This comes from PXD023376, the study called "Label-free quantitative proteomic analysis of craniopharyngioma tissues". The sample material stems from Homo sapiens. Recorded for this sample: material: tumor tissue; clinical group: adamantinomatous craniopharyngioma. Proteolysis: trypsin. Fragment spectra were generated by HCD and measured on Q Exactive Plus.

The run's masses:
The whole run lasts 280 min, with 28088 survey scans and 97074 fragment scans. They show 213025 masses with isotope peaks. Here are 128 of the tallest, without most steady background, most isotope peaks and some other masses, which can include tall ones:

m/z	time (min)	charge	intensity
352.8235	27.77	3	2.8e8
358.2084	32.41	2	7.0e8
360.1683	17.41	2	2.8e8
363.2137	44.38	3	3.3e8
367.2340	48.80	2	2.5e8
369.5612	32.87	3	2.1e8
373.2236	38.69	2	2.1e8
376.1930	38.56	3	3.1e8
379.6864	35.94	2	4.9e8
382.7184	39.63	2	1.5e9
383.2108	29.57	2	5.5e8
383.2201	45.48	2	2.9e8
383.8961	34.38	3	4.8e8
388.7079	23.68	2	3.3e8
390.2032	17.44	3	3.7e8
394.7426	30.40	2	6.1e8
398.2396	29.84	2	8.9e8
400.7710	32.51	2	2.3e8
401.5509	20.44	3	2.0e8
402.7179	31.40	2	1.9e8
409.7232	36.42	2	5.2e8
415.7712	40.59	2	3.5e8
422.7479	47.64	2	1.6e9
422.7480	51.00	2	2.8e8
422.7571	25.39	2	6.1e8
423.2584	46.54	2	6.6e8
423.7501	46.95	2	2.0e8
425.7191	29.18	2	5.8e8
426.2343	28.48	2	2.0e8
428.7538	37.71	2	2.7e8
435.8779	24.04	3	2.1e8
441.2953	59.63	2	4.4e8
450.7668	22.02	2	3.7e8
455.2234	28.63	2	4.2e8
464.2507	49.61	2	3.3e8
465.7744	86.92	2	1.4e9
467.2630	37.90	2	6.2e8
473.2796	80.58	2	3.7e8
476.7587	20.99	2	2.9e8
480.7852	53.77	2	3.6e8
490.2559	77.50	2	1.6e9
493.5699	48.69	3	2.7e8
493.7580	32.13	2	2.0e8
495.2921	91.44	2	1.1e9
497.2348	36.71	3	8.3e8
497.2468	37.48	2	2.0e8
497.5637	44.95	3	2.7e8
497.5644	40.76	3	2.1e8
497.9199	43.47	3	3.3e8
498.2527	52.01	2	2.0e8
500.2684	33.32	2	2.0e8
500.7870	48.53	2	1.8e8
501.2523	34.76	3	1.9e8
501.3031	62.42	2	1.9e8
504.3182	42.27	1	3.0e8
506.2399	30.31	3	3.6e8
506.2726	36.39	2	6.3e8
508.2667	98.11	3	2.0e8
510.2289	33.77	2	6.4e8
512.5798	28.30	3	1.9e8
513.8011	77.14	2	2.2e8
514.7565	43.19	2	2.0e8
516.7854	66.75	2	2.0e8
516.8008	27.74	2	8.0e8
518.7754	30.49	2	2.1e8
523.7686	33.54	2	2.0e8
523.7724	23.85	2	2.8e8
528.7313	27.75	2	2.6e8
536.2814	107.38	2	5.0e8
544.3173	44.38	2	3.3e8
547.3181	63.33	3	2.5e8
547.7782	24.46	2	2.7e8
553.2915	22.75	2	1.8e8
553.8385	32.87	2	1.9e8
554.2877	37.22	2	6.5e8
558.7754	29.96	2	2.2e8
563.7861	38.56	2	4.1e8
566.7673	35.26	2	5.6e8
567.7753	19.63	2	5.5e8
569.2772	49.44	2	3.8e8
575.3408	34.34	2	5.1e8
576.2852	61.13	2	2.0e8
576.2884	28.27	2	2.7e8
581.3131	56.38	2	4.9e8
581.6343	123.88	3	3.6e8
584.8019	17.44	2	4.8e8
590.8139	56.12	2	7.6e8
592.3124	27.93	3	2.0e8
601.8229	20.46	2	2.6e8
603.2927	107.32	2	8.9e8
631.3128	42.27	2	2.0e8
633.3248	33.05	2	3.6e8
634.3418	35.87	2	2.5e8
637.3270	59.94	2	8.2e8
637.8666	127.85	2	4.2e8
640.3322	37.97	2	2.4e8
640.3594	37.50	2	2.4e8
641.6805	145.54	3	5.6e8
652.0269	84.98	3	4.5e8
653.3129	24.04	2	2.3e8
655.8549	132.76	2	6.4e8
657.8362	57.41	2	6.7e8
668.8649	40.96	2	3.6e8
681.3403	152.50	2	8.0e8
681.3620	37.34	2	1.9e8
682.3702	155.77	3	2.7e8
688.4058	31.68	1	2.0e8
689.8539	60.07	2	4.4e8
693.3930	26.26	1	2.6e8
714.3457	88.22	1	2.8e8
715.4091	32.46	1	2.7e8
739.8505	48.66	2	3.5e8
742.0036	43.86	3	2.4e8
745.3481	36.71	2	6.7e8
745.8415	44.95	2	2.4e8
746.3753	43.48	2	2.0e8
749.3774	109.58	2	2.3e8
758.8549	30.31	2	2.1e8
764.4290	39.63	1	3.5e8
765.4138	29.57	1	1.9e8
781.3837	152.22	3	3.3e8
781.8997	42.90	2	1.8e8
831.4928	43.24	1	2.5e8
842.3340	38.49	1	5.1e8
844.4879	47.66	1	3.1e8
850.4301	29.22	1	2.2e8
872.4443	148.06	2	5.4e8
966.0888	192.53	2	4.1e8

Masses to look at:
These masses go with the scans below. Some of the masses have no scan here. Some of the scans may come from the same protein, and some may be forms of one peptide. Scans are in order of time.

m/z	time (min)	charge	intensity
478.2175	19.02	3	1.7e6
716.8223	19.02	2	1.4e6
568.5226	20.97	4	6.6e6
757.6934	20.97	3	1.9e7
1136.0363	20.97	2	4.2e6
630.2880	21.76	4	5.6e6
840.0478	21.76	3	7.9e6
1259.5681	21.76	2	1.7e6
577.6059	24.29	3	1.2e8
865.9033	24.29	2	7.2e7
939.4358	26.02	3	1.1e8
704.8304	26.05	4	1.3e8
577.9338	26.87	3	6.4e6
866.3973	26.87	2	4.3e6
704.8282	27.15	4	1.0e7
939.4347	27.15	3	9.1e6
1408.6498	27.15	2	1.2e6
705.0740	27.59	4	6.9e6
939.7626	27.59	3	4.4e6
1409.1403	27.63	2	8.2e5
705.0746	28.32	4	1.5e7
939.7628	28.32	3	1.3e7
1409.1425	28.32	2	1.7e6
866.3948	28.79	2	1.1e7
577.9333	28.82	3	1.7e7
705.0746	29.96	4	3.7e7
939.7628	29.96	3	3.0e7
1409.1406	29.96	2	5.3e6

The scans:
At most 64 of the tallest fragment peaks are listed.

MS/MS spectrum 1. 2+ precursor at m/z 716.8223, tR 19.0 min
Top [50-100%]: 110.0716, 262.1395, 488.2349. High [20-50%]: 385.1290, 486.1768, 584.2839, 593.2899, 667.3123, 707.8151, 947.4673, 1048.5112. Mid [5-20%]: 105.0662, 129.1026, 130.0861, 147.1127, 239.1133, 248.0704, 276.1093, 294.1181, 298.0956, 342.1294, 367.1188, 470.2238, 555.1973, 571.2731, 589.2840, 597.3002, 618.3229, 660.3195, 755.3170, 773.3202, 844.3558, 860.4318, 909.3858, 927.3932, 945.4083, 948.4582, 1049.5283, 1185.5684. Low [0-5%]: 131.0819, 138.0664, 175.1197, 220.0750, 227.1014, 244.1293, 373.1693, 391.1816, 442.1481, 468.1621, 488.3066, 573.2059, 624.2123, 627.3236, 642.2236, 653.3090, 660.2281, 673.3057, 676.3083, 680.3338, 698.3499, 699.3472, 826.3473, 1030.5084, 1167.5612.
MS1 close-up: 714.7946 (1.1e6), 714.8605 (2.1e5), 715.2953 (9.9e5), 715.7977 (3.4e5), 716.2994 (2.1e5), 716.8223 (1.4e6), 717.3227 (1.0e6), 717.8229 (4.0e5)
Labelled peaks: 147.1127 (y1+ +K), 262.1395 (y2+ +D), 391.1816 (y3+ +E), 488.2349 (y4+ +P), 589.2840 (y5+ +T), 660.3195 (y6+ +A), 860.4318 (y8+ +SL), 947.4673 (y9+ +S), 1048.5112 (y10+ +T), 1185.5684 (y11+ +H), 593.2899 (y11++), 673.3057 (y12++ +C[Carbamidomethyl]), 248.0704 (b2+ +SC[Carbamidomethyl]), 385.1290 (b3+ +H), 486.1768 (b4+ +T), 573.2059 (b5+ +S), 773.3202 (b7+ +SL), 844.3558 (b8+ +A), 945.4083 (b9+ +T), 129.1026 (y1-H2O+), 130.0861 (y1-NH3+), 244.1293 (y2-H2O+), 373.1693 (y3-H2O+), 470.2238 (y4-H2O+), 571.2731 (y5-H2O+), 1030.5084 (y10-H2O+), 1167.5612 (y11-H2O+), 584.2839 (y11-H2O++), 367.1188 (b3-H2O+), 468.1621 (b4-H2O+), 555.1973 (b5-H2O+), 642.2236 (b6-H2O+), 755.3170 (b7-H2O+), 826.3473 (b8-H2O+), 927.3932 (b9-H2O+), 220.0750 (a2+), 707.8151 (prec-H2O++), 227.1014 (int PE), 239.1133 (int HT), 298.0956 (int C[Carbamidomethyl]H), 342.1294 (int PED), 110.0716 (immonium H)
Candidate: SC[Carbamidomethyl]HTSSLATPEDK - secure, 99%
Source protein: Prolactin (PRL, P01236)

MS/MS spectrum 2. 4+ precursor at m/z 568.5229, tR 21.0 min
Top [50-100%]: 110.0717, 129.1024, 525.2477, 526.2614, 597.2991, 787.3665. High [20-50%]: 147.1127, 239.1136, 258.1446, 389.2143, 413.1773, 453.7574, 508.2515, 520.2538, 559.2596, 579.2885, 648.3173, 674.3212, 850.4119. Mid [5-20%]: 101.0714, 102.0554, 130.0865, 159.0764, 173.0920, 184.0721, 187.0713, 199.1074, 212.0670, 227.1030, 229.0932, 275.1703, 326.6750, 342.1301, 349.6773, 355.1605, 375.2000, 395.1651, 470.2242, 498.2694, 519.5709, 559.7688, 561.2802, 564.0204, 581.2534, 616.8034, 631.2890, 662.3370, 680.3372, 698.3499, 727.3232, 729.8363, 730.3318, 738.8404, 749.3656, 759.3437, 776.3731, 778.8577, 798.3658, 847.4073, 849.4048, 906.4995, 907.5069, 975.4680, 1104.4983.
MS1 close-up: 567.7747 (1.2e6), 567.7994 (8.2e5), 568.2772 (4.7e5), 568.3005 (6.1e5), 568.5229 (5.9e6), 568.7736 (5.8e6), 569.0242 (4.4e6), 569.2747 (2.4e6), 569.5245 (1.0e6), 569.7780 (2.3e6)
Labelled peaks: 147.1127 (y1+ +K), 275.1703 (y2+ +Q), 389.2143 (y3+ +N), 520.2538 (y4+ +M), 648.3173 (y5+ +Q), 776.3731 (y6+ +Q), 847.4073 (y7+ +A), 975.4680 (y8+ +Q), 616.8034 (y10++ +KE), 674.3212 (y11++ +D), 738.8404 (y12++ +E), 787.3665 (y13++ +P), 525.2477 (y13+++), 239.1136 (b2+ +HT), 413.1773 (b4+ +SS), 526.2614 (b5+ +L), 597.2991 (b6+ +A), 698.3499 (b7+ +T), 349.6773 (b7++), 129.1024 (y1-H2O+), 130.0865 (y1-NH3+), 258.1446 (y2-NH3+), 631.2890 (y5-NH3+), 759.3437 (y6-NH3+), 729.8363 (y12-H2O++), 730.3318 (y12-NH3++), 778.8577 (y13-NH3++), 395.1651 (b4-H2O+), 508.2515 (b5-H2O+), 579.2885 (b6-H2O+), 680.3372 (b7-H2O+), 498.2694 (a5+), 564.0204 (prec-H2O++++), 173.0920 (int AT), 199.1074 (int TP), 227.1030 (int PE), 342.1301 (int PED), 470.2242 (int PEDK), 727.3232 (int PEDKEQ), 101.0714 (immonium Q), 102.0554 (immonium E), 110.0717 (immonium H)
Candidate: HTSSLATPEDKEQAQQMNQK - secure, 99%
Source protein: Prolactin (PRL, P01236)

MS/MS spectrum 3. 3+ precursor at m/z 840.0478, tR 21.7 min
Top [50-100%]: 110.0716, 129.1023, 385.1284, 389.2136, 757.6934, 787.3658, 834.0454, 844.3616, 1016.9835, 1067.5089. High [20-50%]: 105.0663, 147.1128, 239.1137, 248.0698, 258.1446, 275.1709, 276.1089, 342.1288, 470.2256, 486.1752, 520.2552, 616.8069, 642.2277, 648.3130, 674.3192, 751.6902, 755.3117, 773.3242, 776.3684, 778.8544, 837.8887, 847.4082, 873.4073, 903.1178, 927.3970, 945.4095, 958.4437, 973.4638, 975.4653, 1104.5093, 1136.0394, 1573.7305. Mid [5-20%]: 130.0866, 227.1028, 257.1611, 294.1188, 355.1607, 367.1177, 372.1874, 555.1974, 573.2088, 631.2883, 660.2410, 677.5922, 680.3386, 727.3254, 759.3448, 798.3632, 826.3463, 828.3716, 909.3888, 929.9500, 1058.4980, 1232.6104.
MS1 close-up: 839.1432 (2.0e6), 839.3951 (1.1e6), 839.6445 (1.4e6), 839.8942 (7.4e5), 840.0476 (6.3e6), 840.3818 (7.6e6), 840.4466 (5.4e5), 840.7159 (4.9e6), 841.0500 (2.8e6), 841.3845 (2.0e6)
Against scan 2, this peptide measures about 247.06 Da heavier. Shared peaks include that scan's y4+, y5+, y6+, y7+, y8+, y10++, y11++ and y13++. Shifted by that mass: that scan's b2+ to 486.1752 (b4+ here), b4+ to 660.2410 (b6+ here), b5+ to 773.3242 (b7+ here), b6+ to 844.3616 (b8+ here), b7+ to 945.4095 (b9+ here).
Labelled peaks: 147.1128 (y1+ +K), 275.1709 (y2+ +Q), 389.2136 (y3+ +N), 520.2552 (y4+ +M), 648.3130 (y5+ +Q), 776.3684 (y6+ +Q), 847.4082 (y7+ +A), 975.4653 (y8+ +Q), 1104.5093 (y9+ +E), 1232.6104 (y10+ +K), 616.8069 (y10++), 674.3192 (y11++ +D), 1573.7305 (y13+ +PE), 787.3658 (y13++), 837.8887 (y14++ +T), 873.4073 (y15++ +A), 929.9500 (y16++ +L), 973.4638 (y17++ +S), 1016.9835 (y18++ +S), 1067.5089 (y19++ +T), 1136.0394 (y20++ +H), 757.6934 (y20+++), 248.0698 (b2+ +SC[Carbamidomethyl]), 385.1284 (b3+ +H), 486.1752 (b4+ +T), 573.2088 (b5+ +S), 660.2410 (b6+ +S), 773.3242 (b7+ +L), 844.3616 (b8+ +A), 945.4095 (b9+ +T), 129.1023 (y1-H2O+), 130.0866 (y1-NH3+), 257.1611 (y2-H2O+), 258.1446 (y2-NH3+), 372.1874 (y3-NH3+), 631.2883 (y5-NH3+), 759.3448 (y6-NH3+), 958.4437 (y8-NH3+), 778.8544 (y13-NH3++), 1058.4980 (y19-H2O++), 367.1177 (b3-H2O+), 555.1974 (b5-H2O+), 642.2277 (b6-H2O+), 755.3117 (b7-H2O+), 826.3463 (b8-H2O+), 927.3970 (b9-H2O+), 834.0454 (prec-H2O+++), 227.1028 (int PE), 239.1137 (int HT), 342.1288 (int PED), 470.2256 (int PEDK), 727.3254 (int PEDKEQ), 110.0716 (immonium H)
Candidate: SC[Carbamidomethyl]HTSSLATPEDKEQAQQMNQK - secure, 99%
Source protein: Prolactin (PRL, P01236)

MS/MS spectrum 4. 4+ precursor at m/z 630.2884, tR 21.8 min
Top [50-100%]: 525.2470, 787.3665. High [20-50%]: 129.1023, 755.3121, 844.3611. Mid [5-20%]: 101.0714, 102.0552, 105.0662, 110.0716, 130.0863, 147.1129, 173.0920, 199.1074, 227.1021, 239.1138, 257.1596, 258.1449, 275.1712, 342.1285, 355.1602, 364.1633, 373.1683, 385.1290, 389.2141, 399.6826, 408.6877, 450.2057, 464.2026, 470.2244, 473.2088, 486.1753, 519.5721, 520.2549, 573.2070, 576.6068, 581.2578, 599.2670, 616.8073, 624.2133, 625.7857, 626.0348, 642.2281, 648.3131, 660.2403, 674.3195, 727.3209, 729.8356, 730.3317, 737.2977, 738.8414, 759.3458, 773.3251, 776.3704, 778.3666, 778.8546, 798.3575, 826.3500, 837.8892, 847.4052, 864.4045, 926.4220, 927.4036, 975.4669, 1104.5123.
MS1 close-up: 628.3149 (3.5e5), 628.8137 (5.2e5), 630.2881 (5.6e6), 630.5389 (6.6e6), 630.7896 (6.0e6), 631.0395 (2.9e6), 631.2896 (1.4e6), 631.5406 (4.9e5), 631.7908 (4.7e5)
The same neutral mass as scan 3, at another charge and at about the same time. Recurring here: that scan's y6+, y7+, y8+, y9+, y10++, y11++, y13++ and y14++.
Labelled peaks: 147.1129 (y1+ +K), 275.1712 (y2+ +Q), 389.2141 (y3+ +N), 520.2549 (y4+ +M), 648.3131 (y5+ +Q), 776.3704 (y6+ +Q), 847.4052 (y7+ +A), 975.4669 (y8+ +Q), 1104.5123 (y9+ +E), 616.8073 (y10++ +K), 674.3195 (y11++ +D), 738.8414 (y12++ +E), 787.3665 (y13++ +P), 525.2470 (y13+++), 837.8892 (y14++ +T), 385.1290 (b3+ +SC[Carbamidomethyl]H), 486.1753 (b4+ +T), 573.2070 (b5+ +S), 660.2403 (b6+ +S), 773.3251 (b7+ +L), 844.3611 (b8+ +A), 473.2088 (b9++ +T), 129.1023 (y1-H2O+), 130.0863 (y1-NH3+), 257.1596 (y2-H2O+), 258.1449 (y2-NH3+), 759.3458 (y6-NH3+), 729.8356 (y12-H2O++), 730.3317 (y12-NH3++), 778.3666 (y13-H2O++), 778.8546 (y13-NH3++), 864.4045 (y15-H2O++), 642.2281 (b6-H2O+), 755.3121 (b7-H2O+), 826.3500 (b8-H2O+), 927.4036 (b9-H2O+), 464.2026 (b9-H2O++), 625.7857 (prec-H2O++++), 626.0348 (prec-NH3++++), 173.0920 (int AT), 199.1074 (int TP), 227.1021 (int PE), 239.1138 (int HT), 342.1285 (int PED), 470.2244 (int PEDK), 599.2670 (int PEDKE), 727.3209 (int PEDKEQ), 101.0714 (immonium Q), 102.0552 (immonium E), 110.0716 (immonium H)
Candidate: SC[Carbamidomethyl]HTSSLATPEDKEQAQQMNQK - secure, 99%
Source protein: Prolactin (PRL, P01236)

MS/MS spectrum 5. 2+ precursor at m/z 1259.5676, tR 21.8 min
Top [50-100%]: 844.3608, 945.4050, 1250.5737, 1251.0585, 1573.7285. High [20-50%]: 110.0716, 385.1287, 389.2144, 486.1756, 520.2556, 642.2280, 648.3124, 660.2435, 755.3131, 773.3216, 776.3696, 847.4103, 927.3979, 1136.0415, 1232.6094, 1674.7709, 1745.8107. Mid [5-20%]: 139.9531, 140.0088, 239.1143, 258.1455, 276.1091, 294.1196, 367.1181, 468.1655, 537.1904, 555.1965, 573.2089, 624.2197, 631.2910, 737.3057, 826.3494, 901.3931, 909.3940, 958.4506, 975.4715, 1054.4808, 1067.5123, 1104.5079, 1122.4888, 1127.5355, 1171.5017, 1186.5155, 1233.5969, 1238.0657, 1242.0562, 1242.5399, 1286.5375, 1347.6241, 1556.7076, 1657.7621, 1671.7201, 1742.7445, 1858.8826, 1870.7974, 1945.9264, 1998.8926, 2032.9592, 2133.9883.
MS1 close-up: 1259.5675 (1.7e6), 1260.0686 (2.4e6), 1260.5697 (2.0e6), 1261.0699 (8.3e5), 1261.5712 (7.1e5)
The same neutral mass as scan 3, in a different charge state and at about the same time. Shared peaks include that scan's y6+, y7+, y8+, y9+, y10+, y13+, y19++ and y20++.
Labelled peaks: 389.2144 (y3+ +NQK), 520.2556 (y4+ +M), 648.3124 (y5+ +Q), 776.3696 (y6+ +Q), 847.4103 (y7+ +A), 975.4715 (y8+ +Q), 1104.5079 (y9+ +E), 1232.6094 (y10+ +K), 1347.6241 (y11+ +D), 1573.7285 (y13+ +PE), 1674.7709 (y14+ +T), 1745.8107 (y15+ +A), 1858.8826 (y16+ +L), 1945.9264 (y17+ +S), 2032.9592 (y18+ +S), 2133.9883 (y19+ +T), 1067.5123 (y19++), 1136.0415 (y20++ +H), 385.1287 (b3+ +SC[Carbamidomethyl]H), 486.1756 (b4+ +T), 573.2089 (b5+ +S), 660.2435 (b6+ +S), 773.3216 (b7+ +L), 844.3608 (b8+ +A), 945.4050 (b9+ +T), 1171.5017 (b11+ +PE), 1286.5375 (b12+ +D), 1671.7201 (b15+ +KEQ), 1742.7445 (b16+ +A), 1870.7974 (b17+ +Q), 1998.8926 (b18+ +Q), 1122.4888 (b20++ +MN), 1186.5155 (b21++ +Q), 258.1455 (y2-NH3+), 631.2910 (y5-NH3+), 958.4506 (y8-NH3+), 1556.7076 (y13-NH3+), 1657.7621 (y14-NH3+), 1127.5355 (y20-NH3++), 367.1181 (b3-H2O+), 468.1655 (b4-H2O+), 555.1965 (b5-H2O+), 642.2280 (b6-H2O+), 755.3131 (b7-H2O+), 826.3494 (b8-H2O+), 927.3979 (b9-H2O+), 1250.5737 (prec-H2O++), 1251.0585 (prec-NH3++), 239.1143 (int HT), 110.0716 (immonium H)
Candidate: SC[Carbamidomethyl]HTSSLATPEDKEQAQQMNQK - secure, 99%
Source protein: Prolactin (PRL, P01236)

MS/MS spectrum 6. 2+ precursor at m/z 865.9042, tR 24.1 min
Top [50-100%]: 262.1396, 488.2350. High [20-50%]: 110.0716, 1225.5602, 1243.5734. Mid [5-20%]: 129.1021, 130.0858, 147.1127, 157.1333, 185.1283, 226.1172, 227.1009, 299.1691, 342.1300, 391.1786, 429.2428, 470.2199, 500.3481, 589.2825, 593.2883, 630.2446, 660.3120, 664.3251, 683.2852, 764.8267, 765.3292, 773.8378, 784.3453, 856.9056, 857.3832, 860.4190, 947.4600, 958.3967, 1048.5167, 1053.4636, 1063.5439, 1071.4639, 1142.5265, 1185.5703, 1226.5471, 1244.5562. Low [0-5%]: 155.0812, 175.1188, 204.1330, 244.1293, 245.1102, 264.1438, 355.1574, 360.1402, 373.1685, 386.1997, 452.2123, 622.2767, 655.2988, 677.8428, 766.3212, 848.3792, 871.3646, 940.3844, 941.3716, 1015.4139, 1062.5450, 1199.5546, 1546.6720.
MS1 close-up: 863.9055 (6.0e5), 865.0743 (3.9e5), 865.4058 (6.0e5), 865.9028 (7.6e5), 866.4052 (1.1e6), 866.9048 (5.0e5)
Against scan 1, the neutral mass is about 298.16 Da heavier. The peaks in common include that scan's y4+, y5+, y6+, y8+, y9+, y10+, y11+ and y11++. Moved by the same mass: scan 1's b3+ to 683.2852 (b6+ here), b4+ to 784.3453 (b7+ here), b5+ to 871.3646 (b8+ here), b8+ to 1142.5265 (b11+ here), b9+ to 1243.5734 (b12+ here).
Labelled peaks: 147.1127 (y1+ +K), 262.1396 (y2+ +D), 391.1786 (y3+ +E), 488.2350 (y4+ +P), 589.2825 (y5+ +T), 660.3120 (y6+ +A), 860.4190 (y8+ +SL), 947.4600 (y9+ +S), 1048.5167 (y10+ +T), 1185.5703 (y11+ +H), 593.2883 (y11++), 1546.6720 (y14+ +NSC[Carbamidomethyl]), 773.8378 (y14++), 185.1283 (b2+ +AI), 299.1691 (b3+ +N), 386.1997 (b4+ +S), 683.2852 (b6+ +C[Carbamidomethyl]H), 784.3453 (b7+ +T), 871.3646 (b8+ +S), 958.3967 (b9+ +S), 1142.5265 (b11+ +LA), 1243.5734 (b12+ +T), 129.1021 (y1-H2O+), 130.0858 (y1-NH3+), 244.1293 (y2-H2O+), 245.1102 (y2-NH3+), 373.1685 (y3-H2O+), 470.2199 (y4-H2O+), 764.8267 (y14-H2O++), 765.3292 (y14-NH3++), 766.3212 (b7-H2O+), 940.3844 (b9-H2O+), 941.3716 (b9-NH3+), 1053.4636 (b10-H2O+), 1225.5602 (b12-H2O+), 1226.5471 (b12-NH3+), 157.1333 (a2+), 655.2988 (a6+), 856.9056 (prec-H2O++), 857.3832 (prec-NH3++), 227.1009 (int PE), 342.1300 (int PED), 110.0716 (immonium H)
Candidate: AINSC[Carbamidomethyl]HTSSLATPEDK - secure, 99%
Source protein: Prolactin (PRL, P01236)

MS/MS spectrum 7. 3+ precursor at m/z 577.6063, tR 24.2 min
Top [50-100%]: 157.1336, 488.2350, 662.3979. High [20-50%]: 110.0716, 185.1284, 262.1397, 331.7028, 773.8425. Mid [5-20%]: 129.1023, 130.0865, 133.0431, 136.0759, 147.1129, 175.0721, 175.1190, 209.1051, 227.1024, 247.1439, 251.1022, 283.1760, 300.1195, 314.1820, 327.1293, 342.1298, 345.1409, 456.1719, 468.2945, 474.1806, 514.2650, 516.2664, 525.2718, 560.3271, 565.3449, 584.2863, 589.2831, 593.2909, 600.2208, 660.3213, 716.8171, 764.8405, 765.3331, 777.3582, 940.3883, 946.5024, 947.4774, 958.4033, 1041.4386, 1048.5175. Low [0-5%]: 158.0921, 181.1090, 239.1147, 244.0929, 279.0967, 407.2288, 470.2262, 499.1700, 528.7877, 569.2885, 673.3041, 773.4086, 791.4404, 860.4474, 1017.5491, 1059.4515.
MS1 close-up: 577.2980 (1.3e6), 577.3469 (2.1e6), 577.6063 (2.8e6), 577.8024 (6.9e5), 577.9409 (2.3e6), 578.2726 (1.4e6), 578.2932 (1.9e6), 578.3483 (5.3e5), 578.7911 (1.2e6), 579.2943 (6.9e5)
Same neutral mass as scan 6, at another charge and at about the same time. Shared peaks include scan 6's y2+, y4+, y5+, y6+, y9+, y10+, y11++ and y14++.
Labelled peaks: 147.1129 (y1+ +K), 262.1397 (y2+ +D), 488.2350 (y4+ +PE), 589.2831 (y5+ +T), 660.3213 (y6+ +A), 773.4086 (y7+ +L), 947.4774 (y9+ +SS), 1048.5175 (y10+ +T), 593.2909 (y11++ +H), 673.3041 (y12++ +C[Carbamidomethyl]), 716.8171 (y13++ +S), 773.8425 (y14++ +N), 185.1284 (b2+ +AI), 958.4033 (b9+), 129.1023 (y1-H2O+), 130.0865 (y1-NH3+), 470.2262 (y4-H2O+), 584.2863 (y11-H2O++), 764.8405 (y14-H2O++), 765.3331 (y14-NH3++), 940.3883 (b9-H2O+), 157.1336 (a2+), 175.0721 (int SS), 227.1024 (int PE), 239.1147 (int HT), 342.1298 (int PED), 499.1700 (int NSC[Carbamidomethyl]H), 110.0716 (immonium H), 133.0431 (immonium C(cam))
Candidate: AINSC[Carbamidomethyl]HTSSLATPEDK - secure, 99%
Source protein: Prolactin (PRL, P01236)

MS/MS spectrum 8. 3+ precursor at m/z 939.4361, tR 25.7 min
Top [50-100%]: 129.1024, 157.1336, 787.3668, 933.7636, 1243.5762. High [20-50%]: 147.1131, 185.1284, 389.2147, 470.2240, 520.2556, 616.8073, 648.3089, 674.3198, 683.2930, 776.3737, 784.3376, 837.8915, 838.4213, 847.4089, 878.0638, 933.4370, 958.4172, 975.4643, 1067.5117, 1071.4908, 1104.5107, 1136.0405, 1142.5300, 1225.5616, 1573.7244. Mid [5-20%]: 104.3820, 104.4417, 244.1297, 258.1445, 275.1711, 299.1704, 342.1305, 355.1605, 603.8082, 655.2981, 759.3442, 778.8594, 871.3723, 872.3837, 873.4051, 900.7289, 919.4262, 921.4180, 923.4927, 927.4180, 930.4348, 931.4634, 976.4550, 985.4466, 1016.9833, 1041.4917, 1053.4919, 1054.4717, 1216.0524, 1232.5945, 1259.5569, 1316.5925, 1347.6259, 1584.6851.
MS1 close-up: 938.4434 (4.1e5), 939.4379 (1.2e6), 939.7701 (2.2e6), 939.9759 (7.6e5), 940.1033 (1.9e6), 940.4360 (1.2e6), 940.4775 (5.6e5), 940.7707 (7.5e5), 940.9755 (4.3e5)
Against scan 4, this peptide measures about 298.16 Da heavier. Recurring here: that scan's y6+, y7+, y8+, y9+, y10++, y11++, y13++ and y14++. Moved by the same mass: scan 4's b3+ to 683.2930 (b6+ here), b4+ to 784.3376 (b7+ here), b5+ to 871.3723 (b8+ here), b6+ to 958.4172 (b9+ here), b7+ to 1071.4908 (b10+ here).
Labelled peaks: 147.1131 (y1+ +K), 275.1711 (y2+ +Q), 389.2147 (y3+ +N), 520.2556 (y4+ +M), 648.3089 (y5+ +Q), 776.3737 (y6+ +Q), 847.4089 (y7+ +A), 975.4643 (y8+ +Q), 1104.5107 (y9+ +E), 1232.5945 (y10+ +K), 616.8073 (y10++), 1347.6259 (y11+ +D), 674.3198 (y11++), 1573.7244 (y13+ +PE), 787.3668 (y13++), 837.8915 (y14++ +T), 873.4051 (y15++ +A), 1016.9833 (y18++ +SSL), 1067.5117 (y19++ +T), 1136.0405 (y20++ +H), 1216.0524 (y21++ +C[Carbamidomethyl]), 1259.5569 (y22++ +S), 1316.5925 (y23++ +N), 878.0638 (y23+++), 185.1284 (b2+ +AI), 299.1704 (b3+ +N), 683.2930 (b6+ +SC[Carbamidomethyl]H), 784.3376 (b7+ +T), 871.3723 (b8+ +S), 958.4172 (b9+ +S), 1071.4908 (b10+ +L), 1142.5300 (b11+ +A), 1243.5762 (b12+ +T), 1584.6851 (b15+ +PED), 921.4180 (b17++ +KE), 985.4466 (b18++ +Q), 129.1024 (y1-H2O+), 258.1445 (y2-NH3+), 759.3442 (y6-NH3+), 778.8594 (y13-NH3++), 1053.4919 (b10-H2O+), 1054.4717 (b10-NH3+), 1225.5616 (b12-H2O+), 976.4550 (b18-H2O++), 157.1336 (a2+), 655.2981 (a6+), 933.4370 (prec-H2O+++), 933.7636 (prec-NH3+++), 244.1297 (int DK), 342.1305 (int PED), 470.2240 (int PEDK)
Candidate: AINSC[Carbamidomethyl]HTSSLATPEDKEQAQQMNQK - secure, 99%
Source protein: Prolactin (PRL, P01236)

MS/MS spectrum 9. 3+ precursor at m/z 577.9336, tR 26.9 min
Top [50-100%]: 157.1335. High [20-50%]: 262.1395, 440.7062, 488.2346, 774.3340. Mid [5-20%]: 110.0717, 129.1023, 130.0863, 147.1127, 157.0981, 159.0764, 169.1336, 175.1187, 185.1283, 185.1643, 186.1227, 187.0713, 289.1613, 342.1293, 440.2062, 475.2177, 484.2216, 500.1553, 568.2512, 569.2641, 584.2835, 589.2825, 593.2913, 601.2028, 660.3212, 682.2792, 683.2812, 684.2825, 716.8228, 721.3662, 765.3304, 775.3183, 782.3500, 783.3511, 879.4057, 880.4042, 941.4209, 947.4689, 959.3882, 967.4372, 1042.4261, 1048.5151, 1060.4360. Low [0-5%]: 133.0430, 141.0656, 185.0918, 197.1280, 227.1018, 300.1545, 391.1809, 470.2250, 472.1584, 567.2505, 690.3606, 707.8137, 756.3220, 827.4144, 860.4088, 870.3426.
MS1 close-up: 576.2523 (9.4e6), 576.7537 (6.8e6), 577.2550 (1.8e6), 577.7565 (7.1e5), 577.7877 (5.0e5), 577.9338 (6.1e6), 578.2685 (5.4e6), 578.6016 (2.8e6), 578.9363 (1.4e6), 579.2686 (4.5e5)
Against scan 7, the neutral mass is about 0.98 Da heavier. Shared peaks include scan 7's y2+, y4+, y5+, y6+, y9+, y10+, y11++ and y13++. Moved by the same mass, divided by the ion's charge: scan 7's b9+ to 959.3882, y14++ to 774.3340.
Labelled peaks: 147.1127 (y1+ +K), 262.1395 (y2+ +D), 391.1809 (y3+ +E), 488.2346 (y4+ +P), 589.2825 (y5+ +T), 660.3212 (y6+ +A), 947.4689 (y9+ +SSL), 1048.5151 (y10+ +T), 593.2913 (y11++ +H), 716.8228 (y13++ +SC[Carbamidomethyl]), 774.3340 (y14++ +N[Deamidated]), 185.1283 (b2+ +AI), 300.1545 (b3+ +N[Deamidated]), 684.2825 (b6+ +SC[Carbamidomethyl]H), 959.3882 (b9+ +TSS), 129.1023 (y1-H2O+), 130.0863 (y1-NH3+), 470.2250 (y4-H2O+), 584.2835 (y11-H2O++), 707.8137 (y13-H2O++), 765.3304 (y14-H2O++), 157.1335 (a2+), 227.1018 (int PE), 342.1293 (int PED), 500.1553 (int N[Deamidated]SC[Carbamidomethyl]H), 110.0717 (immonium H), 133.0430 (immonium C(cam))
Candidate: AIN[Deamidated]SC[Carbamidomethyl]HTSSLATPEDK - secure, 99%
Source protein: Prolactin (PRL, P01236)

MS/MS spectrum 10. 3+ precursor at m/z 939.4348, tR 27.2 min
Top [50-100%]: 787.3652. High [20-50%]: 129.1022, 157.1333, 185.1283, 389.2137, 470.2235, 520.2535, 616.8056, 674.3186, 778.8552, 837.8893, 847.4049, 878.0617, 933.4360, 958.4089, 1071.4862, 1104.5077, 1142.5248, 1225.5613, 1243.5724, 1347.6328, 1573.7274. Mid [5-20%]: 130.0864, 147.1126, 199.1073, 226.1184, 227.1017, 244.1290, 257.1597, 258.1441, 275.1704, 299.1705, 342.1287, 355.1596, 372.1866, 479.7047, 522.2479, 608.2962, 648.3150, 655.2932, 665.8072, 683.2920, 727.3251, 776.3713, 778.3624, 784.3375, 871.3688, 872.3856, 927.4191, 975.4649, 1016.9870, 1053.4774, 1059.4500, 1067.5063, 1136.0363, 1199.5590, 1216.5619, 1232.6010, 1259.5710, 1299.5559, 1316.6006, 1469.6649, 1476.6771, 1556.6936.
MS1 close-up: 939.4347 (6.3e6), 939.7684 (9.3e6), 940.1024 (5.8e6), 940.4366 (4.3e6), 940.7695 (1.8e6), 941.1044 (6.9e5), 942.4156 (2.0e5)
The same precursor as scan 8, but 2 min later. Recurring here: scan 8's y13+, y13++, y14++, y18++, y19++, y20++, y22++ and y23+++.
Labelled peaks: 147.1126 (y1+ +K), 275.1704 (y2+ +Q), 389.2137 (y3+ +N), 520.2535 (y4+ +M), 648.3150 (y5+ +Q), 776.3713 (y6+ +Q), 847.4049 (y7+ +A), 975.4649 (y8+ +Q), 1104.5077 (y9+ +E), 1232.6010 (y10+ +K), 616.8056 (y10++), 1347.6328 (y11+ +D), 674.3186 (y11++), 1476.6771 (y12+ +E), 1573.7274 (y13+ +P), 787.3652 (y13++), 837.8893 (y14++ +T), 1016.9870 (y18++), 1067.5063 (y19++ +T), 1136.0363 (y20++ +H), 1259.5710 (y22++ +SC[Carbamidomethyl]), 878.0617 (y23+++ +N), 185.1283 (b2+ +AI), 299.1705 (b3+ +N), 683.2920 (b6+ +SC[Carbamidomethyl]H), 784.3375 (b7+ +T), 871.3688 (b8+ +S), 958.4089 (b9+ +S), 479.7047 (b9++), 1071.4862 (b10+ +L), 1142.5248 (b11+ +A), 1243.5724 (b12+ +T), 1469.6649 (b14+ +PE), 129.1022 (y1-H2O+), 130.0864 (y1-NH3+), 257.1597 (y2-H2O+), 258.1441 (y2-NH3+), 372.1866 (y3-NH3+), 608.2962 (y10-NH3++), 665.8072 (y11-NH3++), 1556.6936 (y13-NH3+), 778.3624 (y13-H2O++), 778.8552 (y13-NH3++), 1053.4774 (b10-H2O+), 1225.5613 (b12-H2O+), 157.1333 (a2+), 655.2932 (a6+), 933.4360 (prec-H2O+++), 199.1073 (int TP), 227.1017 (int PE), 244.1290 (int DK), 342.1287 (int PED), 470.2235 (int PEDK), 727.3251 (int PEDKEQ)
Candidate: AINSC[Carbamidomethyl]HTSSLATPEDKEQAQQMNQK - secure, 99%
Source protein: Prolactin (PRL, P01236)

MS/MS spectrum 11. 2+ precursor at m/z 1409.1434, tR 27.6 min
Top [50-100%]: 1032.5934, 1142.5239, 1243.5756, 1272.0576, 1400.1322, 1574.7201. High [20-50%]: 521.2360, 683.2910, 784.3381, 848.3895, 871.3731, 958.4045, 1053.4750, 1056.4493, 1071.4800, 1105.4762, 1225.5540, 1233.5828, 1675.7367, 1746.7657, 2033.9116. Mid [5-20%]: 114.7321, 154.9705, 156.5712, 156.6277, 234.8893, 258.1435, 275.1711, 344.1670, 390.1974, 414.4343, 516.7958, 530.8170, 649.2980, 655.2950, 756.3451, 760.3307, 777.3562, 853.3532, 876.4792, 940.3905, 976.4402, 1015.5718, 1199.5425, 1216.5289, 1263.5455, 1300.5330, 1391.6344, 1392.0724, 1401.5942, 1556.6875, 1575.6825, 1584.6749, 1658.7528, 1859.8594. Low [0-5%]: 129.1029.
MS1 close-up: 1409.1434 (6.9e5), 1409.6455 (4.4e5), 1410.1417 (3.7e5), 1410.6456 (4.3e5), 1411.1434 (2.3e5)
Relative to scan 8, this peptide measures about 0.99 Da heavier. Shared peaks include scan 8's b7+, b8+, b9+, b10+, b11+, b12+, b15+ and y2+. Moved by the same mass: that scan's y3+ to 390.1974, y4+ to 521.2360, y5+ to 649.2980, y6+ to 777.3562, y7+ to 848.3895.
Labelled peaks: 275.1711 (y2+ +QK), 390.1974 (y3+ +N[Deamidated]), 521.2360 (y4+ +M), 649.2980 (y5+ +Q), 777.3562 (y6+ +Q), 848.3895 (y7+ +A), 976.4402 (y8+ +Q), 1105.4762 (y9+ +E), 1233.5828 (y10+ +K), 1574.7201 (y13+ +PED), 1675.7367 (y14+ +T), 1746.7657 (y15+ +A), 1859.8594 (y16+ +L), 2033.9116 (y18+ +SS), 1216.5289 (y21++ +C[Carbamidomethyl]HT), 683.2910 (b6+), 784.3381 (b7+ +T), 871.3731 (b8+ +S), 958.4045 (b9+ +S), 1071.4800 (b10+ +L), 1142.5239 (b11+ +A), 1243.5756 (b12+ +T), 1584.6749 (b15+ +PED), 1272.0576 (b23++), 129.1029 (y1-H2O+), 258.1435 (y2-NH3+), 760.3307 (y6-NH3+), 1556.6875 (y13-H2O+), 1658.7528 (y14-NH3+), 853.3532 (b8-H2O+), 940.3905 (b9-H2O+), 1053.4750 (b10-H2O+), 1225.5540 (b12-H2O+), 1263.5455 (b23-NH3++), 655.2950 (a6+), 756.3451 (a7+), 1400.1322 (prec-H2O++)
Candidate: AINSC[Carbamidomethyl]HTSSLATPEDKEQAQQMN[Deamidated]QK - secure, 99%
Source protein: Prolactin (PRL, P01236)

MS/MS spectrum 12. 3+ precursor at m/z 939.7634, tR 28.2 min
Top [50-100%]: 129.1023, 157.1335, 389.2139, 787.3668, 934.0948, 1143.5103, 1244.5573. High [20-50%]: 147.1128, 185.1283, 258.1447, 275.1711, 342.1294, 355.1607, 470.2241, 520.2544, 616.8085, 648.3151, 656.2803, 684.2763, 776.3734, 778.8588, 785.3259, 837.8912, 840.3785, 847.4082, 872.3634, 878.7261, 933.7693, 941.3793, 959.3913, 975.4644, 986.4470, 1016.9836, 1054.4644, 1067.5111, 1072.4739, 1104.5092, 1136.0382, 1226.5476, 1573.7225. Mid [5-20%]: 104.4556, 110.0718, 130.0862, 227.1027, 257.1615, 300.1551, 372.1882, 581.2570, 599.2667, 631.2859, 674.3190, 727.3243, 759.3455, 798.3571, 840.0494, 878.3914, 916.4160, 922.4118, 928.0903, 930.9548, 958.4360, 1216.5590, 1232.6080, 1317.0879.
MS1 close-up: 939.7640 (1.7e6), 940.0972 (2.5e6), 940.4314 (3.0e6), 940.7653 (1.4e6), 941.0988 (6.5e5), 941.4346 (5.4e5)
Against scan 8, this peptide measures about 0.98 Da heavier. The peaks in common include that scan's y10++, y11++, y13+, y13++, y14++, y18++, y19++ and y20++. Shifted by that mass: scan 8's b3+ to 300.1551, b6+ to 684.2763, b7+ to 785.3259, b8+ to 872.3634, b9+ to 959.3913.
Labelled peaks: 147.1128 (y1+ +K), 275.1711 (y2+ +Q), 389.2139 (y3+ +N), 520.2544 (y4+ +M), 648.3151 (y5+ +Q), 776.3734 (y6+ +Q), 847.4082 (y7+ +A), 975.4644 (y8+ +Q), 1104.5092 (y9+ +E), 1232.6080 (y10+ +K), 616.8085 (y10++), 674.3190 (y11++ +D), 1573.7225 (y13+ +PE), 787.3668 (y13++), 837.8912 (y14++ +T), 1016.9836 (y18++), 1067.5111 (y19++ +T), 1136.0382 (y20++ +H), 840.0494 (y22+++ +SC[Carbamidomethyl]), 1317.0879 (y23++ +N[Deamidated]), 878.3914 (y23+++), 185.1283 (b2+ +AI), 300.1551 (b3+ +N[Deamidated]), 684.2763 (b6+ +SC[Carbamidomethyl]H), 785.3259 (b7+ +T), 872.3634 (b8+ +S), 959.3913 (b9+ +S), 1072.4739 (b10+ +L), 1143.5103 (b11+ +A), 1244.5573 (b12+ +T), 129.1023 (y1-H2O+), 130.0862 (y1-NH3+), 257.1615 (y2-H2O+), 258.1447 (y2-NH3+), 372.1882 (y3-NH3+), 631.2859 (y5-NH3+), 759.3455 (y6-NH3+), 958.4360 (y8-NH3+), 778.8588 (y13-NH3++), 941.3793 (b9-H2O+), 1054.4644 (b10-H2O+), 1226.5476 (b12-H2O+), 157.1335 (a2+), 656.2803 (a6+), 1216.5590 (a12+), 934.0948 (prec-NH3+++), 227.1027 (int PE), 342.1294 (int PED), 470.2241 (int PEDK), 599.2667 (int PEDKE), 727.3243 (int PEDKEQ), 110.0718 (immonium H), 840.3785 (y22+++ isotope), 878.7261 (y23+++ isotope)
Candidate: AIN[Deamidated]SC[Carbamidomethyl]HTSSLATPEDKEQAQQMNQK - secure, 99%
Source protein: Prolactin (PRL, P01236)

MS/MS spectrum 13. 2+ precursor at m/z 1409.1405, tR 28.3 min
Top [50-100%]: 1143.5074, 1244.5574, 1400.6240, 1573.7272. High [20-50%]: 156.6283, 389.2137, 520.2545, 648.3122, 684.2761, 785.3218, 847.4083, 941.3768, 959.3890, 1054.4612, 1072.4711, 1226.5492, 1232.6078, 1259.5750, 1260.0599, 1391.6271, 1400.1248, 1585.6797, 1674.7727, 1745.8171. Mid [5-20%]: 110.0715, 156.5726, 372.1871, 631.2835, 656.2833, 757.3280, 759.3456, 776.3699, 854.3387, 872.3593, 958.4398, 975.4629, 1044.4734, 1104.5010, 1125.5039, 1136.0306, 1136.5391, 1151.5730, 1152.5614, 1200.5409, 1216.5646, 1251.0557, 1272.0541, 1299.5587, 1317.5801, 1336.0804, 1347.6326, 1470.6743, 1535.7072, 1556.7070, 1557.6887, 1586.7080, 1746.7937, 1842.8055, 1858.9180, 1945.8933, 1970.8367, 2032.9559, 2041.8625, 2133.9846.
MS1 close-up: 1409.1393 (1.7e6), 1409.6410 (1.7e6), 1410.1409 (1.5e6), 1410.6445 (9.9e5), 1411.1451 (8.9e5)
Same neutral mass as scan 12, at another charge and at about the same time. Recurring here: that scan's y5+, y6+, y7+, y8+, y9+, y10+, y13+ and y20++.
Labelled peaks: 389.2137 (y3+ +NQK), 520.2545 (y4+ +M), 648.3122 (y5+ +Q), 776.3699 (y6+ +Q), 847.4083 (y7+ +A), 975.4629 (y8+ +Q), 1104.5010 (y9+ +E), 1232.6078 (y10+ +K), 1347.6326 (y11+ +D), 1573.7272 (y13+ +PE), 1674.7727 (y14+ +T), 1745.8171 (y15+ +A), 1858.9180 (y16+ +L), 2032.9559 (y18+ +SS), 2133.9846 (y19+ +T), 1136.0306 (y20++ +H), 1259.5750 (y22++ +SC[Carbamidomethyl]), 684.2761 (b6+), 785.3218 (b7+ +T), 872.3593 (b8+ +S), 959.3890 (b9+ +S), 1072.4711 (b10+ +L), 1143.5074 (b11+ +A), 1244.5574 (b12+ +T), 1585.6797 (b15+ +PED), 1842.8055 (b17+ +KE), 1272.0541 (b23++), 1336.0804 (b24++ +Q), 372.1871 (y3-NH3+), 631.2835 (y5-NH3+), 759.3456 (y6-NH3+), 958.4398 (y8-NH3+), 1556.7070 (y13-NH3+), 1251.0557 (y22-NH3++), 854.3387 (b8-H2O+), 941.3768 (b9-H2O+), 1054.4612 (b10-H2O+), 1125.5039 (b11-H2O+), 1226.5492 (b12-H2O+), 656.2833 (a6+), 757.3280 (a7+), 1044.4734 (a10+), 1216.5646 (a12+), 1557.6887 (a15+), 1400.1248 (prec-H2O++), 1400.6240 (prec-NH3++), 110.0715 (immonium H), 1136.5391 (y20++ isotope)
Candidate: AIN[Deamidated]SC[Carbamidomethyl]HTSSLATPEDKEQAQQMNQK - probable, 85%
Source protein: Prolactin (PRL, P01236)

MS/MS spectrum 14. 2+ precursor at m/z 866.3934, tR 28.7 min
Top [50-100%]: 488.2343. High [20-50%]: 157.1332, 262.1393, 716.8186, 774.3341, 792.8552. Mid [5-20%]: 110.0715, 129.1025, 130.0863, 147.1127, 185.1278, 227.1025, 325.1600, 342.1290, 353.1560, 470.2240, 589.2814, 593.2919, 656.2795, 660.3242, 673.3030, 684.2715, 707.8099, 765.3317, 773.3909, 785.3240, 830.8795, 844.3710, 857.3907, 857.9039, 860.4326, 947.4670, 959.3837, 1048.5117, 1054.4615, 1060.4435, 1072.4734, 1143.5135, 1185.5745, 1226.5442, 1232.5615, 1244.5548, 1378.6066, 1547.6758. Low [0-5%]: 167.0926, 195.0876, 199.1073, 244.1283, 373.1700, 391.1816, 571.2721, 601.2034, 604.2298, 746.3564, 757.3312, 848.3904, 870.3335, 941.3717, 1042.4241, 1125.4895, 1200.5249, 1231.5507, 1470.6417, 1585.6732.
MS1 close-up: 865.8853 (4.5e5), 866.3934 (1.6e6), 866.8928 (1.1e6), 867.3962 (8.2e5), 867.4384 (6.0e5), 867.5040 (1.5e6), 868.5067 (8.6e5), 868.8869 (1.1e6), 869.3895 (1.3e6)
Same neutral mass as scan 9, at another charge, but 2 min later. Recurring here: that scan's y4+, y5+, y6+, y9+, y10+, y11++, y13++ and y14++.
Labelled peaks: 147.1127 (y1+ +K), 262.1393 (y2+ +D), 391.1816 (y3+ +E), 488.2343 (y4+ +P), 589.2814 (y5+ +T), 660.3242 (y6+ +A), 860.4326 (y8+ +SL), 947.4670 (y9+ +S), 1048.5117 (y10+ +T), 1185.5745 (y11+ +H), 593.2919 (y11++), 673.3030 (y12++ +C[Carbamidomethyl]), 716.8186 (y13++ +S), 1547.6758 (y14+ +N[Deamidated]), 774.3341 (y14++), 830.8795 (y15++ +I), 185.1278 (b2+ +AI), 684.2715 (b6+), 785.3240 (b7+ +T), 959.3837 (b9+ +SS), 1072.4734 (b10+ +L), 1143.5135 (b11+ +A), 1244.5548 (b12+ +T), 1470.6417 (b14+ +PE), 1585.6732 (b15+ +D), 129.1025 (y1-H2O+), 130.0863 (y1-NH3+), 244.1283 (y2-H2O+), 373.1700 (y3-H2O+), 470.2240 (y4-H2O+), 571.2721 (y5-H2O+), 707.8099 (y13-H2O++), 765.3317 (y14-H2O++), 941.3717 (b9-H2O+), 1054.4615 (b10-H2O+), 1125.4895 (b11-H2O+), 1226.5442 (b12-H2O+), 157.1332 (a2+), 656.2795 (a6+), 757.3312 (a7+), 857.3907 (prec-H2O++), 199.1073 (int TP), 227.1025 (int PE), 342.1290 (int PED), 110.0715 (immonium H)
Candidate: AIN[Deamidated]SC[Carbamidomethyl]HTSSLATPEDK - secure, 99%
Source protein: Prolactin (PRL, P01236)

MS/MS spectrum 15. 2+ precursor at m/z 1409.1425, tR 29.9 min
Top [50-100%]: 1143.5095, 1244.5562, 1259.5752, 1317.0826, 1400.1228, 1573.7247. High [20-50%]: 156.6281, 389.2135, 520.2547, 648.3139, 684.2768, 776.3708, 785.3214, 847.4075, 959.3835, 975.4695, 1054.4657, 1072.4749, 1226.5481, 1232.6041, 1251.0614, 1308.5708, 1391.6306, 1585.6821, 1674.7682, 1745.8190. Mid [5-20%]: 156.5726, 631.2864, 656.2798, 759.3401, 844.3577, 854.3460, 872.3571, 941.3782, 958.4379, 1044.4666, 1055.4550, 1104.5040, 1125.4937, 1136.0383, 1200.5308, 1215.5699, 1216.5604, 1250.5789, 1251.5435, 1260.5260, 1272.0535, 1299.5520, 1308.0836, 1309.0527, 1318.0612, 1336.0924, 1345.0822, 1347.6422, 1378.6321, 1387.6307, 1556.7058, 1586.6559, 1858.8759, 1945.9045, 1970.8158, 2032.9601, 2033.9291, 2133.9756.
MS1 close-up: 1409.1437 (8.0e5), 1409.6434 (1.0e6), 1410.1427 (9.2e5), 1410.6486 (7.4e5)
The same neutral mass as scan 12, at another charge, but 2 min later. Recurring here: that scan's y6+, y7+, y8+, y9+, y10+, y13+, y20++ and y23++.
Labelled peaks: 389.2135 (y3+ +NQK), 520.2547 (y4+ +M), 648.3139 (y5+ +Q), 776.3708 (y6+ +Q), 847.4075 (y7+ +A), 975.4695 (y8+ +Q), 1104.5040 (y9+ +E), 1232.6041 (y10+ +K), 1347.6422 (y11+ +D), 1573.7247 (y13+ +PE), 1674.7682 (y14+ +T), 1745.8190 (y15+ +A), 1858.8759 (y16+ +L), 2032.9601 (y18+ +SS), 1136.0383 (y20++ +HT), 1259.5752 (y22++ +SC[Carbamidomethyl]), 1317.0826 (y23++ +N[Deamidated]), 684.2768 (b6+), 785.3214 (b7+ +T), 872.3571 (b8+ +S), 959.3835 (b9+ +S), 1072.4749 (b10+ +L), 1143.5095 (b11+ +A), 1244.5562 (b12+ +T), 1585.6821 (b15+ +PED), 1272.0535 (b23++), 1336.0924 (b24++ +Q), 631.2864 (y5-NH3+), 759.3401 (y6-NH3+), 958.4379 (y8-NH3+), 1215.5699 (y10-NH3+), 1556.7058 (y13-NH3+), 1251.0614 (y22-NH3++), 1308.0836 (y23-H2O++), 1308.5708 (y23-NH3++), 854.3460 (b8-H2O+), 941.3782 (b9-H2O+), 1054.4657 (b10-H2O+), 1055.4550 (b10-NH3+), 1125.4937 (b11-H2O+), 1226.5481 (b12-H2O+), 656.2798 (a6+), 844.3577 (a8+), 1216.5604 (a12+), 1400.1228 (prec-H2O++)
Candidate: AIN[Deamidated]SC[Carbamidomethyl]HTSSLATPEDKEQAQQMNQK - secure, 99%
Source protein: Prolactin (PRL, P01236)

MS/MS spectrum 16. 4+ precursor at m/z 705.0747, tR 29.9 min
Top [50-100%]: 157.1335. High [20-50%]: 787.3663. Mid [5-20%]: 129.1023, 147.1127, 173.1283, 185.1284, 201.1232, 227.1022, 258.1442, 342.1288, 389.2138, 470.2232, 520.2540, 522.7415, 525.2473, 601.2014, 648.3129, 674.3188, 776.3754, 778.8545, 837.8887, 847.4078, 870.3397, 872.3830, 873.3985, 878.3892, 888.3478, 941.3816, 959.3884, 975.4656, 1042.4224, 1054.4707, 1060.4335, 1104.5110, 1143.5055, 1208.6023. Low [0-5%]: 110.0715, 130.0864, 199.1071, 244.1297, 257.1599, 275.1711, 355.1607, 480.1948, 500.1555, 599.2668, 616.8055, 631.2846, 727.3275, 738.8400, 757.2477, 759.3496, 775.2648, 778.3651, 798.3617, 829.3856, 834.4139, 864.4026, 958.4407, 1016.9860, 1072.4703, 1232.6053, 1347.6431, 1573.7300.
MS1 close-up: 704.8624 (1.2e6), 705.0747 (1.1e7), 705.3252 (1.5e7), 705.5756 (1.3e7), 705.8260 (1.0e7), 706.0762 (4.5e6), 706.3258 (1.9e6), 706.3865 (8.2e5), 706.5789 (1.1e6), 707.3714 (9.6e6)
Same neutral mass as scan 15, at another charge and at about the same time. The peaks in common include scan 15's y4+, y5+, y6+, y7+, y8+, y9+, y10+ and y13+.
Labelled peaks: 147.1127 (y1+ +K), 275.1711 (y2+ +Q), 389.2138 (y3+ +N), 520.2540 (y4+ +M), 648.3129 (y5+ +Q), 776.3754 (y6+ +Q), 847.4078 (y7+ +A), 975.4656 (y8+ +Q), 1104.5110 (y9+ +E), 1232.6053 (y10+ +K), 616.8055 (y10++), 674.3188 (y11++ +D), 738.8400 (y12++ +E), 1573.7300 (y13+ +P), 787.3663 (y13++), 525.2473 (y13+++), 837.8887 (y14++ +T), 1016.9860 (y18++), 878.3892 (y23+++), 185.1284 (b2+ +AI), 959.3884 (b9+), 480.1948 (b9++), 1072.4703 (b10+ +L), 1143.5055 (b11+ +A), 129.1023 (y1-H2O+), 130.0864 (y1-NH3+), 257.1599 (y2-H2O+), 258.1442 (y2-NH3+), 631.2846 (y5-NH3+), 759.3496 (y6-NH3+), 958.4407 (y8-NH3+), 778.3651 (y13-H2O++), 778.8545 (y13-NH3++), 864.4026 (y15-H2O++), 941.3816 (b9-H2O+), 1054.4707 (b10-H2O+), 157.1335 (a2+), 173.1283 (int SL-CO), 199.1071 (int TP), 201.1232 (int SL), 227.1022 (int PE), 244.1297 (int DK), 342.1288 (int PED), 470.2232 (int PEDK), 500.1555 (int N[Deamidated]SC[Carbamidomethyl]H), 599.2668 (int PEDKE), 727.3275 (int PEDKEQ), 110.0715 (immonium H)
Candidate: AIN[Deamidated]SC[Carbamidomethyl]HTSSLATPEDKEQAQQMNQK - probable, 95%
Source protein: Prolactin (PRL, P01236)

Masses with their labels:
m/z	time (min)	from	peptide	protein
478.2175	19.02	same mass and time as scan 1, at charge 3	SC[Carbamidomethyl]HTSSLATPEDK	PRL
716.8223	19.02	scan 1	SC[Carbamidomethyl]HTSSLATPEDK	PRL
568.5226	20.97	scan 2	HTSSLATPEDKEQAQQMNQK	PRL
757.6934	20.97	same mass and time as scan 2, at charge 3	HTSSLATPEDKEQAQQMNQK	PRL
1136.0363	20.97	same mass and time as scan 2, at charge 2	HTSSLATPEDKEQAQQMNQK	PRL
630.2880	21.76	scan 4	SC[Carbamidomethyl]HTSSLATPEDKEQAQQMNQK	PRL
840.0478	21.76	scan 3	SC[Carbamidomethyl]HTSSLATPEDKEQAQQMNQK	PRL
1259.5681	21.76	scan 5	SC[Carbamidomethyl]HTSSLATPEDKEQAQQMNQK	PRL
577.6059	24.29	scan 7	AINSC[Carbamidomethyl]HTSSLATPEDK	PRL
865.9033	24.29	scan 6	AINSC[Carbamidomethyl]HTSSLATPEDK	PRL
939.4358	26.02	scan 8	AINSC[Carbamidomethyl]HTSSLATPEDKEQAQQMNQK	PRL
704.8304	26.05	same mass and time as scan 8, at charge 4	AINSC[Carbamidomethyl]HTSSLATPEDKEQAQQMNQK	PRL
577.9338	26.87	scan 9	AIN[Deamidated]SC[Carbamidomethyl]HTSSLATPEDK	PRL
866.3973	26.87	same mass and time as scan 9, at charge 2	AIN[Deamidated]SC[Carbamidomethyl]HTSSLATPEDK	PRL
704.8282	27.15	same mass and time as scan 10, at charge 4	AINSC[Carbamidomethyl]HTSSLATPEDKEQAQQMNQK	PRL
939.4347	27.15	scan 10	AINSC[Carbamidomethyl]HTSSLATPEDKEQAQQMNQK	PRL
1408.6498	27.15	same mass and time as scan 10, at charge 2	AINSC[Carbamidomethyl]HTSSLATPEDKEQAQQMNQK	PRL
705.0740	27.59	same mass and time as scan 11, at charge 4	AINSC[Carbamidomethyl]HTSSLATPEDKEQAQQMN[Deamidated]QK	PRL
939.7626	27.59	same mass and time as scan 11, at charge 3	AINSC[Carbamidomethyl]HTSSLATPEDKEQAQQMN[Deamidated]QK	PRL
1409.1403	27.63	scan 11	AINSC[Carbamidomethyl]HTSSLATPEDKEQAQQMN[Deamidated]QK	PRL
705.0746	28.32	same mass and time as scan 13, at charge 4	AIN[Deamidated]SC[Carbamidomethyl]HTSSLATPEDKEQAQQMNQK	PRL
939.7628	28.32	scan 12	AIN[Deamidated]SC[Carbamidomethyl]HTSSLATPEDKEQAQQMNQK	PRL
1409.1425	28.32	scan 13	AIN[Deamidated]SC[Carbamidomethyl]HTSSLATPEDKEQAQQMNQK	PRL
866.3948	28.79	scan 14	AIN[Deamidated]SC[Carbamidomethyl]HTSSLATPEDK	PRL
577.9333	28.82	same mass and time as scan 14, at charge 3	AIN[Deamidated]SC[Carbamidomethyl]HTSSLATPEDK	PRL
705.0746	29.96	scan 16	AIN[Deamidated]SC[Carbamidomethyl]HTSSLATPEDKEQAQQMNQK	PRL
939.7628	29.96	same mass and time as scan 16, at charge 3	AIN[Deamidated]SC[Carbamidomethyl]HTSSLATPEDKEQAQQMNQK	PRL
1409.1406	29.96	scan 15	AIN[Deamidated]SC[Carbamidomethyl]HTSSLATPEDKEQAQQMNQK	PRL

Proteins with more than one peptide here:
- Scans 1, 2, 3, 4, 5, 6, 7, 8, 9, 10, 11, 12, 13, 14, 15 and 16: 5 peptides of Prolactin (PRL, P01236). These scans cover residues 82-106 of its 227 residues.